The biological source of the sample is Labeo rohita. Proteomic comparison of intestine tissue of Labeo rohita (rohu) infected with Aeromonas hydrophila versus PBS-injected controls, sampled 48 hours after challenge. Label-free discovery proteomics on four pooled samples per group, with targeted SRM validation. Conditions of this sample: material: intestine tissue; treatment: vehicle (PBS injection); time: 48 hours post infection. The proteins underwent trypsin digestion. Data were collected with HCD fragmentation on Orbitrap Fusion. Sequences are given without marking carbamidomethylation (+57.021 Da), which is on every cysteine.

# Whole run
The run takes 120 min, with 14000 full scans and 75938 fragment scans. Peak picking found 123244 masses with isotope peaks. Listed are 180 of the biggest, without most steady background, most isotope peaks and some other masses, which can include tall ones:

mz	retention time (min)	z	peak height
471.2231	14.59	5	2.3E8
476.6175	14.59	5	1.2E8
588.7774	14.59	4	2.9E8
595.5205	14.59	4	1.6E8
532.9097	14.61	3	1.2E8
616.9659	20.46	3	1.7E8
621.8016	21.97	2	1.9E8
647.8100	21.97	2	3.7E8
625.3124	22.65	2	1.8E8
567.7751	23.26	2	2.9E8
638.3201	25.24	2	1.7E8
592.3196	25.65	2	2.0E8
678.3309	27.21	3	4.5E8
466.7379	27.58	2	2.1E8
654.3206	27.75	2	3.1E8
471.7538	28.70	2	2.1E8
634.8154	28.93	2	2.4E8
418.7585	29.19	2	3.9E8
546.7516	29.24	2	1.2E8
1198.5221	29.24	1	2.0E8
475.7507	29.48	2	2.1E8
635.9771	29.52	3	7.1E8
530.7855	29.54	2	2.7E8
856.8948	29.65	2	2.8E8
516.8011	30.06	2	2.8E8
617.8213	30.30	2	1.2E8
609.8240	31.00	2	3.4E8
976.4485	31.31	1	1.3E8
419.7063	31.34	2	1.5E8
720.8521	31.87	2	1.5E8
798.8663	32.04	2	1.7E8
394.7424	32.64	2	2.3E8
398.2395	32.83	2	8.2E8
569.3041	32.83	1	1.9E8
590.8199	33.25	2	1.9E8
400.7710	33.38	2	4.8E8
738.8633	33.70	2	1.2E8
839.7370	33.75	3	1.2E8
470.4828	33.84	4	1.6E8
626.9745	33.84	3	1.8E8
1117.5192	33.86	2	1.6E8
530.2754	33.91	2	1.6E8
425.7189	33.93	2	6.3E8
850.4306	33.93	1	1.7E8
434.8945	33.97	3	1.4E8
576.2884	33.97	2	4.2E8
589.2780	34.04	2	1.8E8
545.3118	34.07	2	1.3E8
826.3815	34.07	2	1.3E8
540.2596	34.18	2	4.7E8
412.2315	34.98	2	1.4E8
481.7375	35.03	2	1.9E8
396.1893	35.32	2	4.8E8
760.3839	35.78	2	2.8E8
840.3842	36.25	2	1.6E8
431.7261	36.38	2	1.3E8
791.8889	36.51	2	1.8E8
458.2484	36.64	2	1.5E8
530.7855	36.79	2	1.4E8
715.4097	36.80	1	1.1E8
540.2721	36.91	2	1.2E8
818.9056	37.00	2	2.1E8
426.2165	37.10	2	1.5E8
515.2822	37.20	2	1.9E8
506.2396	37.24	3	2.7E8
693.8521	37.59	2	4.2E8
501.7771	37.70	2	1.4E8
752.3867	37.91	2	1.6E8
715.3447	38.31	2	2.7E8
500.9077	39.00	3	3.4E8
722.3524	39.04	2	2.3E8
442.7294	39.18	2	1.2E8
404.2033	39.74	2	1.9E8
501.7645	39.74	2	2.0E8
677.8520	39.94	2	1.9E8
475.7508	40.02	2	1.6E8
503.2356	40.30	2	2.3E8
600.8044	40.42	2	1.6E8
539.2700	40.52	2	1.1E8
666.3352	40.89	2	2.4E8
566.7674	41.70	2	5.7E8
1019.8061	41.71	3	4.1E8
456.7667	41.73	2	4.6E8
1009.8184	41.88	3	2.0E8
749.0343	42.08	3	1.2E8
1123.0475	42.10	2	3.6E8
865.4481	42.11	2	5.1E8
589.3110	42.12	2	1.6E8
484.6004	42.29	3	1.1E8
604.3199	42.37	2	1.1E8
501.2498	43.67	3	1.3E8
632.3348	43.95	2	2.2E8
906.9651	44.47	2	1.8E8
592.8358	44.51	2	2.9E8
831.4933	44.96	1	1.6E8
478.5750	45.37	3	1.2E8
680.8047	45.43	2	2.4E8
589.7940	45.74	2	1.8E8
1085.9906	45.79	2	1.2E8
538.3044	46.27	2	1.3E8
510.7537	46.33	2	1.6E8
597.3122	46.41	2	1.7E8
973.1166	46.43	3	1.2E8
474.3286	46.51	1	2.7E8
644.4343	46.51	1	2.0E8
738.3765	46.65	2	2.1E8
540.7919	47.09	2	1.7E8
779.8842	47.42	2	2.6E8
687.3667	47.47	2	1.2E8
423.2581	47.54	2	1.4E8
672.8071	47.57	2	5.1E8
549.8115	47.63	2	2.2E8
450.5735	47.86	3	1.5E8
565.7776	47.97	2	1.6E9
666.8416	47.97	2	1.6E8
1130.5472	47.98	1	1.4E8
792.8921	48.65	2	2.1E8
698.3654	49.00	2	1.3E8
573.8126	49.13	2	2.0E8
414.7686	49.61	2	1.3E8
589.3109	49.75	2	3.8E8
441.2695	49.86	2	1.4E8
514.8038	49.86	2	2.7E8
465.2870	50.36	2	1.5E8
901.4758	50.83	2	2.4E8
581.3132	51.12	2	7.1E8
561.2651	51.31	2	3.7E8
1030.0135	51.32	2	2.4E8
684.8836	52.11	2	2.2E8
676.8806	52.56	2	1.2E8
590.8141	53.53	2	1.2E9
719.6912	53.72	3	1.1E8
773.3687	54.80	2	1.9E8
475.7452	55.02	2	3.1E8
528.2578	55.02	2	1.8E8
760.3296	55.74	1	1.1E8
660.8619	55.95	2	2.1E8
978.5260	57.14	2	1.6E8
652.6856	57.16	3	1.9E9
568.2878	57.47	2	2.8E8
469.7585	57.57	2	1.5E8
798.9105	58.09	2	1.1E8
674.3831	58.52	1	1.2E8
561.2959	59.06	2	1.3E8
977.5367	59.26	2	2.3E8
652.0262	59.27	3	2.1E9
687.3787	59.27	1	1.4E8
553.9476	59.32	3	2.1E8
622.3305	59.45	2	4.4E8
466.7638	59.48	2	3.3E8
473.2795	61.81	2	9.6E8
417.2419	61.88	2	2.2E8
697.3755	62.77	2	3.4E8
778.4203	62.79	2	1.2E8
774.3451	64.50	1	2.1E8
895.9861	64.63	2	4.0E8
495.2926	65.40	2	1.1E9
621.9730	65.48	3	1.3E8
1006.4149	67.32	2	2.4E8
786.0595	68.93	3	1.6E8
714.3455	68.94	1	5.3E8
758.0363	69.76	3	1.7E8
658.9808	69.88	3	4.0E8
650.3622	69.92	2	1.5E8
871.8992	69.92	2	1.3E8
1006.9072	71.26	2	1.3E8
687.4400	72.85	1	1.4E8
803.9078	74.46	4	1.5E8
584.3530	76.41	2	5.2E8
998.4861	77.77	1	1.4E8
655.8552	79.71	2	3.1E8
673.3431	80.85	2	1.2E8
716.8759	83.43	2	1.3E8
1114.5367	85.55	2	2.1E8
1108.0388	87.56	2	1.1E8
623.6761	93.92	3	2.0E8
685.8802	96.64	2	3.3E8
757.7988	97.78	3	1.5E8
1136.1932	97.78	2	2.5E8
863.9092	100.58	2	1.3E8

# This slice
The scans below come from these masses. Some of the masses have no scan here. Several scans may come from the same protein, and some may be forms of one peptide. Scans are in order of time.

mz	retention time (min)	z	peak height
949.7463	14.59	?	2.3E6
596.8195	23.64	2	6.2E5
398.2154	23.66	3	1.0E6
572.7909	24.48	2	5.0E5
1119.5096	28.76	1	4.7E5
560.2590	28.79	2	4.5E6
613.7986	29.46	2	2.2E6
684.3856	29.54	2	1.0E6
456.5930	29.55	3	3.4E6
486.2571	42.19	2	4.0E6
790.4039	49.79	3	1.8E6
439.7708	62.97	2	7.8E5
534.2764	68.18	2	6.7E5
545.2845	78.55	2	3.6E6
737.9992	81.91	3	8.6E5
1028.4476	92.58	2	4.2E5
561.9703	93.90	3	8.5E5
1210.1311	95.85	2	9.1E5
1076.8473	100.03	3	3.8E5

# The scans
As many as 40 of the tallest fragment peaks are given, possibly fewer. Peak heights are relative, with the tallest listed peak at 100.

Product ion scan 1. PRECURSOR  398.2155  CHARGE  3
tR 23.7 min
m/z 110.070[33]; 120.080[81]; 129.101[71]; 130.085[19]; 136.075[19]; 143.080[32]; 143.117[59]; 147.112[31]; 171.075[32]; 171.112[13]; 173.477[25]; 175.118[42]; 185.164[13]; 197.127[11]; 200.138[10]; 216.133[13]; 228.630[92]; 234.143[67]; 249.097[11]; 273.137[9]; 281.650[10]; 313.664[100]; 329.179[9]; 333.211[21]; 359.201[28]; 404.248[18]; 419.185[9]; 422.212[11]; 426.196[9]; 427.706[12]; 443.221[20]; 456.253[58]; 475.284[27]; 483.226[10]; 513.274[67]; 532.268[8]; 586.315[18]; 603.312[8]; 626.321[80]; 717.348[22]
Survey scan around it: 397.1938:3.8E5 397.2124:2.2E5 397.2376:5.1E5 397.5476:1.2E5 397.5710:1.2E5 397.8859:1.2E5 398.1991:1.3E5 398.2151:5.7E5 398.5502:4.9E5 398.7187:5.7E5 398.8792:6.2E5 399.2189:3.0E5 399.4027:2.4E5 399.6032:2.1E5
Labelled peaks:
120.080 immonium F
129.101 y1-H2O
130.085 y1-NH3
147.112 y1
200.138 b2
216.133 y2-H2O
234.143 y2
329.179 b3
333.211 y3
404.248 y4
426.196 b4-NH3
443.221 b4
475.284 y5
586.315 y6-NH3
Match: AKENFQAAVSK
Confidence: 0.99
Source protein: Carnitine O-palmitoyltransferase 2, mitochondrial (H4Q32_007404, A0ABQ8MFU7)

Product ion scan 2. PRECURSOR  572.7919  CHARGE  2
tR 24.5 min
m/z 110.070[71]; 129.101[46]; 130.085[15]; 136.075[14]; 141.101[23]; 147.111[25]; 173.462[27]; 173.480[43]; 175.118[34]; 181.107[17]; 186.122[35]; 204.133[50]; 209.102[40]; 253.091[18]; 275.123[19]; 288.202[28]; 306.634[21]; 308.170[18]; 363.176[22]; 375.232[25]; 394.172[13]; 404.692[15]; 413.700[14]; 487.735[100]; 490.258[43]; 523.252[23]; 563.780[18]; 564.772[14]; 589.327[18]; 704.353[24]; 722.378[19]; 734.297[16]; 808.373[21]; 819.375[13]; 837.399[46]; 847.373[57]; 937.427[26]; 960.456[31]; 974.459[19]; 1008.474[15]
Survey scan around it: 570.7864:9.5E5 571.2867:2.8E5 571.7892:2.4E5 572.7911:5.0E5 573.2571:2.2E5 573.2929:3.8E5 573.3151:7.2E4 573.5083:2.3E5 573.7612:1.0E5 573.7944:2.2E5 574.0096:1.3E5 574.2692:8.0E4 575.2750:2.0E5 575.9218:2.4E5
Labelled peaks:
110.070 immonium H
129.101 y1-H2O
130.085 y1-NH3
147.111 y1
186.122 y2-H2O
204.133 y2
308.170 b3
487.735 y9^2+
523.252 y10^2+
563.780 prec-H2O^2+
722.378 y7
837.399 y8
974.459 y9
Match: VAHDFQSGVGK
Confidence: 0.99
Source protein: Carnitine O-palmitoyltransferase 2, mitochondrial (H4Q32_007404, A0ABQ8MFU7)

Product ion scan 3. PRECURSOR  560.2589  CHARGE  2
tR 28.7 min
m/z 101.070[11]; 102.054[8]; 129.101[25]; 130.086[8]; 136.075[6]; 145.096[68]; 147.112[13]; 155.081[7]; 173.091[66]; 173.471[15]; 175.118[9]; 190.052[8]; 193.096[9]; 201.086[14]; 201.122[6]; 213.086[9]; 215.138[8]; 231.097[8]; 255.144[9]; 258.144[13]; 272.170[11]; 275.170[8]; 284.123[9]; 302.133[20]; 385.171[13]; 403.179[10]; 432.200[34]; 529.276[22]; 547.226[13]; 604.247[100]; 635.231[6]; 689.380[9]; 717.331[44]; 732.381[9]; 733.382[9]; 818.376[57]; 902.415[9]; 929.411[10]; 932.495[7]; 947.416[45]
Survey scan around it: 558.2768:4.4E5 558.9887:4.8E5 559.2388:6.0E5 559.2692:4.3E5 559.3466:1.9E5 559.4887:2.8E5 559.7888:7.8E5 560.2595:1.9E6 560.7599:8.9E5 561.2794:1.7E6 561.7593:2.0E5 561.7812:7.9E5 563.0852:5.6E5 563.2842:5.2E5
Labelled peaks:
102.054 immonium E
145.096 a2
155.081 b2-H2O
173.091 b2
175.118 y1
201.086 internal AE
213.086 internal ET-H2O
215.138 internal TL
231.097 internal ET
255.144 y2-NH3
272.170 y2
284.123 b3-H2O
302.133 b3
385.171 b4-H2O
403.179 b4
432.200 y3
547.226 y4
604.247 y5
717.331 y6
818.376 y7
929.411 y8-H2O
947.416 y8
Match: TAETLGDCPR
Confidence: 0.99
Source protein: Smoothelin-like protein (ROHU_024260, A0A498MJ23)

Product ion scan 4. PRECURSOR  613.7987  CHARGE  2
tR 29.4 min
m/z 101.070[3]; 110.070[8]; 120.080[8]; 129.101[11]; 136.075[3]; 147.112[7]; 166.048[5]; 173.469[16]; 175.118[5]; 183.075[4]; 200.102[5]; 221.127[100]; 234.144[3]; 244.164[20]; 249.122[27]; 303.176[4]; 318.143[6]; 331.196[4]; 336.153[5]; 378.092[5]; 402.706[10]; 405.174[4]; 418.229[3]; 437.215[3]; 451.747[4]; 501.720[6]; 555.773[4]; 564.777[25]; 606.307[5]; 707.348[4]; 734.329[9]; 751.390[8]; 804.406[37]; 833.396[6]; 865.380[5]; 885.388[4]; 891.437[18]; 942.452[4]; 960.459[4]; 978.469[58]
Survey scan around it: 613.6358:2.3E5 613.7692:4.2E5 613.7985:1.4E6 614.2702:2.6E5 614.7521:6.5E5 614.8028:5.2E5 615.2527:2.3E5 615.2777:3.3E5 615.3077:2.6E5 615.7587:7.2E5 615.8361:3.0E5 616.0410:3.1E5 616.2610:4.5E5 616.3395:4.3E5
Labelled peaks:
120.080 immonium F
129.101 y1-H2O
147.112 y1
221.127 a2
244.164 y2
249.122 b2
318.143 b3-H2O
331.196 y3
336.153 b3
402.706 y8^2+
405.174 b4-H2O
418.229 y4
437.215 y9-H2O^2+
606.307 y6
707.348 y7
804.406 y8
891.437 y9
960.459 y10-H2O
978.469 y10
Match: TFSSPTSTSSPK
Confidence: 0.99
Source protein: Smoothelin-like protein (ROHU_024260, A0A498MJ23)

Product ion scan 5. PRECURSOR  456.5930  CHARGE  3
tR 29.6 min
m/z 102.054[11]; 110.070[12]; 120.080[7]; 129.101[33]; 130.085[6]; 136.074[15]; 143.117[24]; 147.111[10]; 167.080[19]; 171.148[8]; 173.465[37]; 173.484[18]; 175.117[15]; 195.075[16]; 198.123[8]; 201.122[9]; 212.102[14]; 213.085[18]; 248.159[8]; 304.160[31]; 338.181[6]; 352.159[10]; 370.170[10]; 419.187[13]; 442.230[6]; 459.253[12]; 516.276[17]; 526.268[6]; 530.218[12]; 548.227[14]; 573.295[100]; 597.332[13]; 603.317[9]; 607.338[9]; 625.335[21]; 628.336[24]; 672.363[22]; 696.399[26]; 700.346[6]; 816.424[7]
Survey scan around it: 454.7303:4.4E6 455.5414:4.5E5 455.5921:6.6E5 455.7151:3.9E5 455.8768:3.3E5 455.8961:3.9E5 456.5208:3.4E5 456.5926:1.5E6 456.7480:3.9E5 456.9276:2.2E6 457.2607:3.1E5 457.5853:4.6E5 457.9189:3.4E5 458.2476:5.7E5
Labelled peaks:
129.101 y1-H2O
130.085 y1-NH3
147.111 y1
212.102 internal PGG
248.159 y2
370.170 internal GPNT
442.230 y4-NH3
459.253 y4
516.276 y5
573.295 y6
672.363 y7
696.399 b8
Match: VKVPGGSAVGGPNTK
Confidence: 0.90
Source protein: Smoothelin-like protein (ROHU_024260, A0A498MJ23)

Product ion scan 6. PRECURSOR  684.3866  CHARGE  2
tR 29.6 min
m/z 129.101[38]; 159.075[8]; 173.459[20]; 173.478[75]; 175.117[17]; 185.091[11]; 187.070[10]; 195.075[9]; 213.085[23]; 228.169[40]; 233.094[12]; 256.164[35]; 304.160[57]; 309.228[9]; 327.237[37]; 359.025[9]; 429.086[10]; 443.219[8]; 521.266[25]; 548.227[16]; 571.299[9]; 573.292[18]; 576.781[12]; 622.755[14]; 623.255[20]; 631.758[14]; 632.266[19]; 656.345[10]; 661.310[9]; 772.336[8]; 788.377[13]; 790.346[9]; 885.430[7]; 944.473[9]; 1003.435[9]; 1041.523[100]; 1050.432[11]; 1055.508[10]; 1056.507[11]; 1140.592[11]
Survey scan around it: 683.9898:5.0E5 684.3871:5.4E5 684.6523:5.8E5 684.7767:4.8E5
Labelled peaks:
129.101 y1-H2O
228.169 b2
309.228 b3-H2O
327.237 b3
521.266 y12^2+
573.292 y6
944.473 y11
1041.523 y12
1140.592 y13
Match: VKVPGGSAVGGPNTK
Confidence: 0.90
Source protein: Smoothelin-like protein (ROHU_024260, A0A498MJ23)

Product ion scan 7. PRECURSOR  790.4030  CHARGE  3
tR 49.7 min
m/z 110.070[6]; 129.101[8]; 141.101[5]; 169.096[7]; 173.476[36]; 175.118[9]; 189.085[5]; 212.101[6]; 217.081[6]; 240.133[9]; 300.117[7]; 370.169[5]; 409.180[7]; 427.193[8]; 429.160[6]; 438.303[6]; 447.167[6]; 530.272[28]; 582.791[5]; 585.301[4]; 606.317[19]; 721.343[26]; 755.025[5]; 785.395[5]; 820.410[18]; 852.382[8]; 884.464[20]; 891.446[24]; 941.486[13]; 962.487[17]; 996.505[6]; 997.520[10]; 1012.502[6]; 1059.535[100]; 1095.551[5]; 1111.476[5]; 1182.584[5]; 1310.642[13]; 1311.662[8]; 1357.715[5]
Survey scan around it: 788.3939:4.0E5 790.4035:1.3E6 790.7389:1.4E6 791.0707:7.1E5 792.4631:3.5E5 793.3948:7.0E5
Labelled peaks:
141.101 internal PA-CO
169.096 internal PA
175.118 y1
189.085 a2
212.101 internal GPG
217.081 b2
240.133 internal PAA
300.117 b3-H2O
370.169 internal PGSQ
429.160 b4-H2O
438.303 internal KPLV
447.167 b4
530.272 y11^2+
582.791 b12-H2O^2+
585.301 y12-H2O^2+
606.317 y6
721.343 y7
785.395 b7
820.410 y8
884.464 b8
891.446 y9
941.486 b9
962.487 y10
1059.535 y11
1095.551 b11
1182.584 b12
1310.642 b13
Match: DTTEKPLVGPGSQPAAVDSSSAVR
Confidence: 0.99
Source protein: Carnitine O-palmitoyltransferase 2, mitochondrial (H4Q32_007404, A0ABQ8MFU7)

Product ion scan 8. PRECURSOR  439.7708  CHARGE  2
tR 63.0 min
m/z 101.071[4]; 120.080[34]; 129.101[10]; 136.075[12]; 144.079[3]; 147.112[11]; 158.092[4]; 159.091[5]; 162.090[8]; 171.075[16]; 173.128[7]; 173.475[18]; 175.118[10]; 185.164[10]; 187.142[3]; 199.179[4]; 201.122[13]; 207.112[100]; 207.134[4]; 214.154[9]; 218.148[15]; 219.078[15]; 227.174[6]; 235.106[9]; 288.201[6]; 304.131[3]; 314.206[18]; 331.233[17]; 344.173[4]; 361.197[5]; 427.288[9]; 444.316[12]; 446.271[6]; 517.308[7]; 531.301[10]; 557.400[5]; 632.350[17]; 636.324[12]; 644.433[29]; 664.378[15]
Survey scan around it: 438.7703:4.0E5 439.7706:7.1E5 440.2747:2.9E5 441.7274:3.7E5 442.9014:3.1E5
Labelled peaks:
120.080 immonium F
129.101 y1-H2O
147.112 y1
199.179 internal II-CO
201.122 y2-NH3
207.112 a2
218.148 y2
227.174 internal II
235.106 b2
304.131 b3-H2O
314.206 y3-NH3
331.233 y3
427.288 y4-NH3
444.316 y4
557.400 y5
644.433 y6
Match: SFSIILAK
Confidence: 0.99
Source protein: Carnitine O-palmitoyltransferase 2, mitochondrial (H4Q32_007404, A0ABQ8MFU7)

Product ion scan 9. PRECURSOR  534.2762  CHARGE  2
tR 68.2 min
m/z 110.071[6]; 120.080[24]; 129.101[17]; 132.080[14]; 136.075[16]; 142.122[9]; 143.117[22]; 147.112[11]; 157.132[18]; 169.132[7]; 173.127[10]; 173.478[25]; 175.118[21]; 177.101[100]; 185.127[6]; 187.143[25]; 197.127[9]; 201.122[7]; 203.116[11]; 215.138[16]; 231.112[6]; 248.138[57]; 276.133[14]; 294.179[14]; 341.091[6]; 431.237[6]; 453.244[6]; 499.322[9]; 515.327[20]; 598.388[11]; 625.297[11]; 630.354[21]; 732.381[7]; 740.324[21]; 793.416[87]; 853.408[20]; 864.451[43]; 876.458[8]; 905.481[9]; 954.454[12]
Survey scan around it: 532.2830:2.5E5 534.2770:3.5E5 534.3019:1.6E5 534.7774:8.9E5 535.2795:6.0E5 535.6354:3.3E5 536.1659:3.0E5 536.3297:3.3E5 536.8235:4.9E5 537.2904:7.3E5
Labelled peaks:
120.080 immonium F
129.101 y1-H2O
147.112 y1
187.143 a2
197.127 b2-H2O
215.138 b2
294.179 y2
625.297 y5
740.324 y6
853.408 y7
954.454 y8
Match: LTIDAMEFK
Confidence: 0.99
Source protein: Carnitine O-palmitoyltransferase 2, mitochondrial (H4Q32_007404, A0ABQ8MFU7)

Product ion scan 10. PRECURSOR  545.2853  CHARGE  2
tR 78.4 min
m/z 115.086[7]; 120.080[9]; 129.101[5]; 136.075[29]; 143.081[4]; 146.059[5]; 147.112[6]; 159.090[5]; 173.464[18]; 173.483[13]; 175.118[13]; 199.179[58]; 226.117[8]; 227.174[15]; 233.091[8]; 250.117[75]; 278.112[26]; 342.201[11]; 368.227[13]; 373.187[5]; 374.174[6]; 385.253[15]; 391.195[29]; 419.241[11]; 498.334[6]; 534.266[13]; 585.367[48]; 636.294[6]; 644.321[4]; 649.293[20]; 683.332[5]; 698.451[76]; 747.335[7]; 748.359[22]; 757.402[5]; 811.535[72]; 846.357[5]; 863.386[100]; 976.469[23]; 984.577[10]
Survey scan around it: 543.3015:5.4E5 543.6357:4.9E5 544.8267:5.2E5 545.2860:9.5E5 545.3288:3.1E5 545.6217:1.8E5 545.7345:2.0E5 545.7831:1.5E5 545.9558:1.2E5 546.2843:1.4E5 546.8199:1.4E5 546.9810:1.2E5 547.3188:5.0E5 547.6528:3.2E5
Labelled peaks:
175.118 y1
199.179 a2
227.174 b2
342.201 b3
419.241 y3
534.266 y4
649.293 y5
748.359 y6
846.357 y7-NH3
863.386 y7
976.469 y8
Match: LLDVDDLMR
Confidence: 0.99
Source protein: Smoothelin-like protein (ROHU_024260, A0A498MJ23)
Apparently also in the isolation window: NYLLSLPLR, 2+, precursor 544.83. Ions: b2 278.112, y3 385.253, b3 391.195, y4 498.334, y5 585.367, y6 698.451, y7 811.535

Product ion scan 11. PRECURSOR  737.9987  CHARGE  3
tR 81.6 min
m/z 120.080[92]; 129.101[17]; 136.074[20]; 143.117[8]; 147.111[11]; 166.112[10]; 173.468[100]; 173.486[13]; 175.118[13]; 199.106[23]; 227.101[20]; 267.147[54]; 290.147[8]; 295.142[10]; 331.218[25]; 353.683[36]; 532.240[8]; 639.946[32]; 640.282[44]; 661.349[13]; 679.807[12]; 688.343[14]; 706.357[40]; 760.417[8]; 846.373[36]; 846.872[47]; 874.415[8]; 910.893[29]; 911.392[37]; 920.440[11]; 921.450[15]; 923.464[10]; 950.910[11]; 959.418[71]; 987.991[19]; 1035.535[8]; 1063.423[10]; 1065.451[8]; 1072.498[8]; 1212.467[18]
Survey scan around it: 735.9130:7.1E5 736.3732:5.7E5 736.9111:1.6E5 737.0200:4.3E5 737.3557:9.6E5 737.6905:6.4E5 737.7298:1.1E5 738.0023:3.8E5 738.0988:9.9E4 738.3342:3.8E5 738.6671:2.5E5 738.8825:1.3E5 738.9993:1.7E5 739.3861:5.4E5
Labelled peaks:
120.080 immonium F
136.074 immonium Y
166.112 y2^2+
175.118 y1
199.106 internal PE-CO
227.101 internal PE
267.147 a2
295.142 b2
331.218 y2
353.683 y5^2+
639.946 y15^3+
640.282 y15^3+ isotope
679.807 y10^2+
688.343 y5-H2O
706.357 y5
846.373 y13^2+
846.872 y13^2+ isotope
910.893 y14^2+
911.392 y14^2+ isotope
950.910 y15-NH3^2+
959.418 y15^2+
Match: FFPEGFEYCTLDPYDRR
Confidence: 0.99
Source protein: Smoothelin-like protein (ROHU_024260, A0A498MJ23)

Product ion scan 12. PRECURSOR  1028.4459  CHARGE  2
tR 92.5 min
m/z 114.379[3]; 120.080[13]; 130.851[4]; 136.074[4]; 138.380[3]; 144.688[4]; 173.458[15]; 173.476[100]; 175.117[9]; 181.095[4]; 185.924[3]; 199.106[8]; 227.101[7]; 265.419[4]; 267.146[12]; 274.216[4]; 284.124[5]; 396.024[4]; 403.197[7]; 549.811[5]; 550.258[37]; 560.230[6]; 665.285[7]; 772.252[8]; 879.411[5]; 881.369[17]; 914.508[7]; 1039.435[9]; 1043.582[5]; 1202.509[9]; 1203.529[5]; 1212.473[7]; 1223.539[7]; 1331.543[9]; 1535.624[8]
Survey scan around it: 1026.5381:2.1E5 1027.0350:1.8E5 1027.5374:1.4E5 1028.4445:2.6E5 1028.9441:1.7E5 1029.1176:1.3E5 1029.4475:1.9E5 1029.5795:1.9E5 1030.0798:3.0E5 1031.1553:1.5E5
Against scan 11, this peptide measures about 156.10 Da lighter. Shared peaks include that scan's y1. Moved by the same mass, divided by the ion's charge: scan 11's y5 to 550.258 (y4 here), y15^2+ to 881.369 (y14^2+ here).
Labelled peaks:
120.080 immonium F
136.074 immonium Y
175.117 y1
267.146 a2
550.258 y4
560.230 internal PEGFE
665.285 y5
879.411 y7
881.369 y14^2+
1039.435 y8
1202.509 y9
1331.543 y10
1535.624 y12
Match: FFPEGFEYCTLDPYDR
Confidence: 0.99
Source protein: Smoothelin-like protein (ROHU_024260, A0A498MJ23)

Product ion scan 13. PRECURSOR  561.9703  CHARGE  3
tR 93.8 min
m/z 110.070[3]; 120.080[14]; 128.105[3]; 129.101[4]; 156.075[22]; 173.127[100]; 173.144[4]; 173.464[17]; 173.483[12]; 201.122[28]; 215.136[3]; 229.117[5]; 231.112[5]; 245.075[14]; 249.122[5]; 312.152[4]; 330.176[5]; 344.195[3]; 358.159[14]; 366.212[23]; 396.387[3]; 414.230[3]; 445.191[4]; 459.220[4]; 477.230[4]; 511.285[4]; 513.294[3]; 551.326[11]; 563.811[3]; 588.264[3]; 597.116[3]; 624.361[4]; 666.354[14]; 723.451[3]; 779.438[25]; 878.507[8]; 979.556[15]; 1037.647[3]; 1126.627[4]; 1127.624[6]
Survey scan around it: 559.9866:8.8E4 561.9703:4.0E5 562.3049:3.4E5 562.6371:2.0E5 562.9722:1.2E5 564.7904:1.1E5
Labelled peaks:
110.070 immonium H
120.080 immonium F
156.075 y1
173.127 a2
201.122 b2
229.117 internal DI
231.112 internal FT-H2O
245.075 internal ED
249.122 internal FT
312.152 b3-H2O
358.159 internal LED
366.212 y3
414.230 internal LDGK
445.191 b4
477.230 internal DIFT
551.326 y5
563.811 y10^2+
666.354 y6
779.438 y7
878.507 y8
979.556 y9
1126.627 y10
Match: SLEDIFTVLDGKPIH
Confidence: 0.99
Source protein: Carnitine O-palmitoyltransferase 2, mitochondrial (H4Q32_007404, A0ABQ8MFU7)

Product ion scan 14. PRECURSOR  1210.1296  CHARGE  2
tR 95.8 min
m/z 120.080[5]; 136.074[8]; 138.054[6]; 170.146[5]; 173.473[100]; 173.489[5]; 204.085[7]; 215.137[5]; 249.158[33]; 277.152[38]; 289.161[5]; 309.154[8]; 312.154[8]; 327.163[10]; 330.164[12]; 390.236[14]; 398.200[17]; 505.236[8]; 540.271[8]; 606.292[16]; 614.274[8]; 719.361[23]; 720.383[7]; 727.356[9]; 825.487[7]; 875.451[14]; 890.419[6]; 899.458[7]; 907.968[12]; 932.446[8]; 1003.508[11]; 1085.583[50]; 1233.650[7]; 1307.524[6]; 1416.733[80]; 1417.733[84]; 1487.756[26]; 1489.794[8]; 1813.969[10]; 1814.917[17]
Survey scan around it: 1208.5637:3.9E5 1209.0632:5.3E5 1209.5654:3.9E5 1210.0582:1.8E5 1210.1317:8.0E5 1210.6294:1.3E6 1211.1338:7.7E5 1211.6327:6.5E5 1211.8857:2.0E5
Labelled peaks:
120.080 immonium F
136.074 immonium Y
215.137 internal LT
249.158 a2
277.152 b2
289.161 y2
309.154 internal PTQ-H2O
312.154 internal LTD-H2O
327.163 internal PTQ
330.164 internal LTD
390.236 b3
398.200 internal PTQA
505.236 y4
606.292 y5
719.361 y6
875.451 y8
1003.508 b9
1085.583 y10
1416.733 y13
1417.733 y13 isotope
1487.756 y14
1813.969 b17
Match: YILTDPTQAPSFPLGVLTSENR
Confidence: 0.90
Source protein: Carnitine O-palmitoyltransferase 2, mitochondrial (H4Q32_007404, A0ABQ8MFU7)

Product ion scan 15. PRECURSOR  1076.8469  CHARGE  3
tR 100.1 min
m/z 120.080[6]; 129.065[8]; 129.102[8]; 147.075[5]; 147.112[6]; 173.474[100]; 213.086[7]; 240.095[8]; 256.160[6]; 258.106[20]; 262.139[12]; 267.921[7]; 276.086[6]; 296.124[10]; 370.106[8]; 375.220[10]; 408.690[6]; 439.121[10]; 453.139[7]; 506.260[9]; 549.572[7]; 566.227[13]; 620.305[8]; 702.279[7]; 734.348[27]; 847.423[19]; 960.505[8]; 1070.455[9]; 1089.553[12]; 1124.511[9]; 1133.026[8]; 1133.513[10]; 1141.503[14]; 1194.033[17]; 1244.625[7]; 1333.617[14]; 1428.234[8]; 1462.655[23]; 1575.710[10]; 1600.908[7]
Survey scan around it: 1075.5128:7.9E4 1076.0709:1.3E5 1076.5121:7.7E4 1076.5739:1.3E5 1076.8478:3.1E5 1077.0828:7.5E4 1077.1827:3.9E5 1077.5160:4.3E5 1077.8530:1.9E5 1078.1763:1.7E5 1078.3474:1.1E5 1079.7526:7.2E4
Labelled peaks:
129.102 y1-H2O
147.112 y1
213.086 internal PD
240.095 b2-H2O
258.106 b2
262.139 y2
375.220 y3
506.260 y4
620.305 y5
702.279 b6
734.348 y6
847.423 y7
960.505 y8
1070.455 b10
1089.553 y9
1124.511 b11-NH3
1141.503 b11
1333.617 y11
1462.655 y12
Match: EQPDTMGPLTAEQLAAIEDEEILNNMLDK
Confidence: 0.99
Source protein: Smoothelin-like protein (ROHU_024260, A0A498MJ23)

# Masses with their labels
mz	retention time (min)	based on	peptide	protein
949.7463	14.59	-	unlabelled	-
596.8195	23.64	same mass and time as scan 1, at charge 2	AKENFQAAVSK	Carnitine O-palmitoyltransferase 2, mitochondrial (A0ABQ8MFU7)
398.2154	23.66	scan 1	AKENFQAAVSK	Carnitine O-palmitoyltransferase 2, mitochondrial (A0ABQ8MFU7)
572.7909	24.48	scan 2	VAHDFQSGVGK	Carnitine O-palmitoyltransferase 2, mitochondrial (A0ABQ8MFU7)
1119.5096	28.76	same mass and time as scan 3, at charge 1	TAETLGDCPR	Smoothelin-like protein (A0A498MJ23)
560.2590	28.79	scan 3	TAETLGDCPR	Smoothelin-like protein (A0A498MJ23)
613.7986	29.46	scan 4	TFSSPTSTSSPK	Smoothelin-like protein (A0A498MJ23)
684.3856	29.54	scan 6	VKVPGGSAVGGPNTK	Smoothelin-like protein (A0A498MJ23)
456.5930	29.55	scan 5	VKVPGGSAVGGPNTK	Smoothelin-like protein (A0A498MJ23)
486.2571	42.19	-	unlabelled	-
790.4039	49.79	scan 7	DTTEKPLVGPGSQPAAVDSSSAVR	Carnitine O-palmitoyltransferase 2, mitochondrial (A0ABQ8MFU7)
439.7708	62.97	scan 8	SFSIILAK	Carnitine O-palmitoyltransferase 2, mitochondrial (A0ABQ8MFU7)
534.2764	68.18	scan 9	LTIDAMEFK	Carnitine O-palmitoyltransferase 2, mitochondrial (A0ABQ8MFU7)
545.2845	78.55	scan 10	LLDVDDLMR	Smoothelin-like protein (A0A498MJ23)
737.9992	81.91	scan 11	FFPEGFEYCTLDPYDRR	Smoothelin-like protein (A0A498MJ23)
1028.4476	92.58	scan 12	FFPEGFEYCTLDPYDR	Smoothelin-like protein (A0A498MJ23)
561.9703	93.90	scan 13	SLEDIFTVLDGKPIH	Carnitine O-palmitoyltransferase 2, mitochondrial (A0ABQ8MFU7)
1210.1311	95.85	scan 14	YILTDPTQAPSFPLGVLTSENR	Carnitine O-palmitoyltransferase 2, mitochondrial (A0ABQ8MFU7)
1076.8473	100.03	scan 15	EQPDTMGPLTAEQLAAIEDEEILNNMLDK	Smoothelin-like protein (A0A498MJ23)

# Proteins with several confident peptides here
- Scans 1, 2, 7, 8, 9, 13 and 14: 7 peptides of Carnitine O-palmitoyltransferase 2, mitochondrial (H4Q32_007404, A0ABQ8MFU7). These scans cover residues 96-106, 288-309, 368-375, 403-426, 443-462 and 656-670 of its 670 residues.
- Scans 3, 4, 5, 6, 10, 11, 12 and 15: 7 peptides of Smoothelin-like protein (ROHU_024260, A0A498MJ23). These scans cover residues 14-42, 116-127, 140-154, 196-212 and 221-239 of its 272 residues.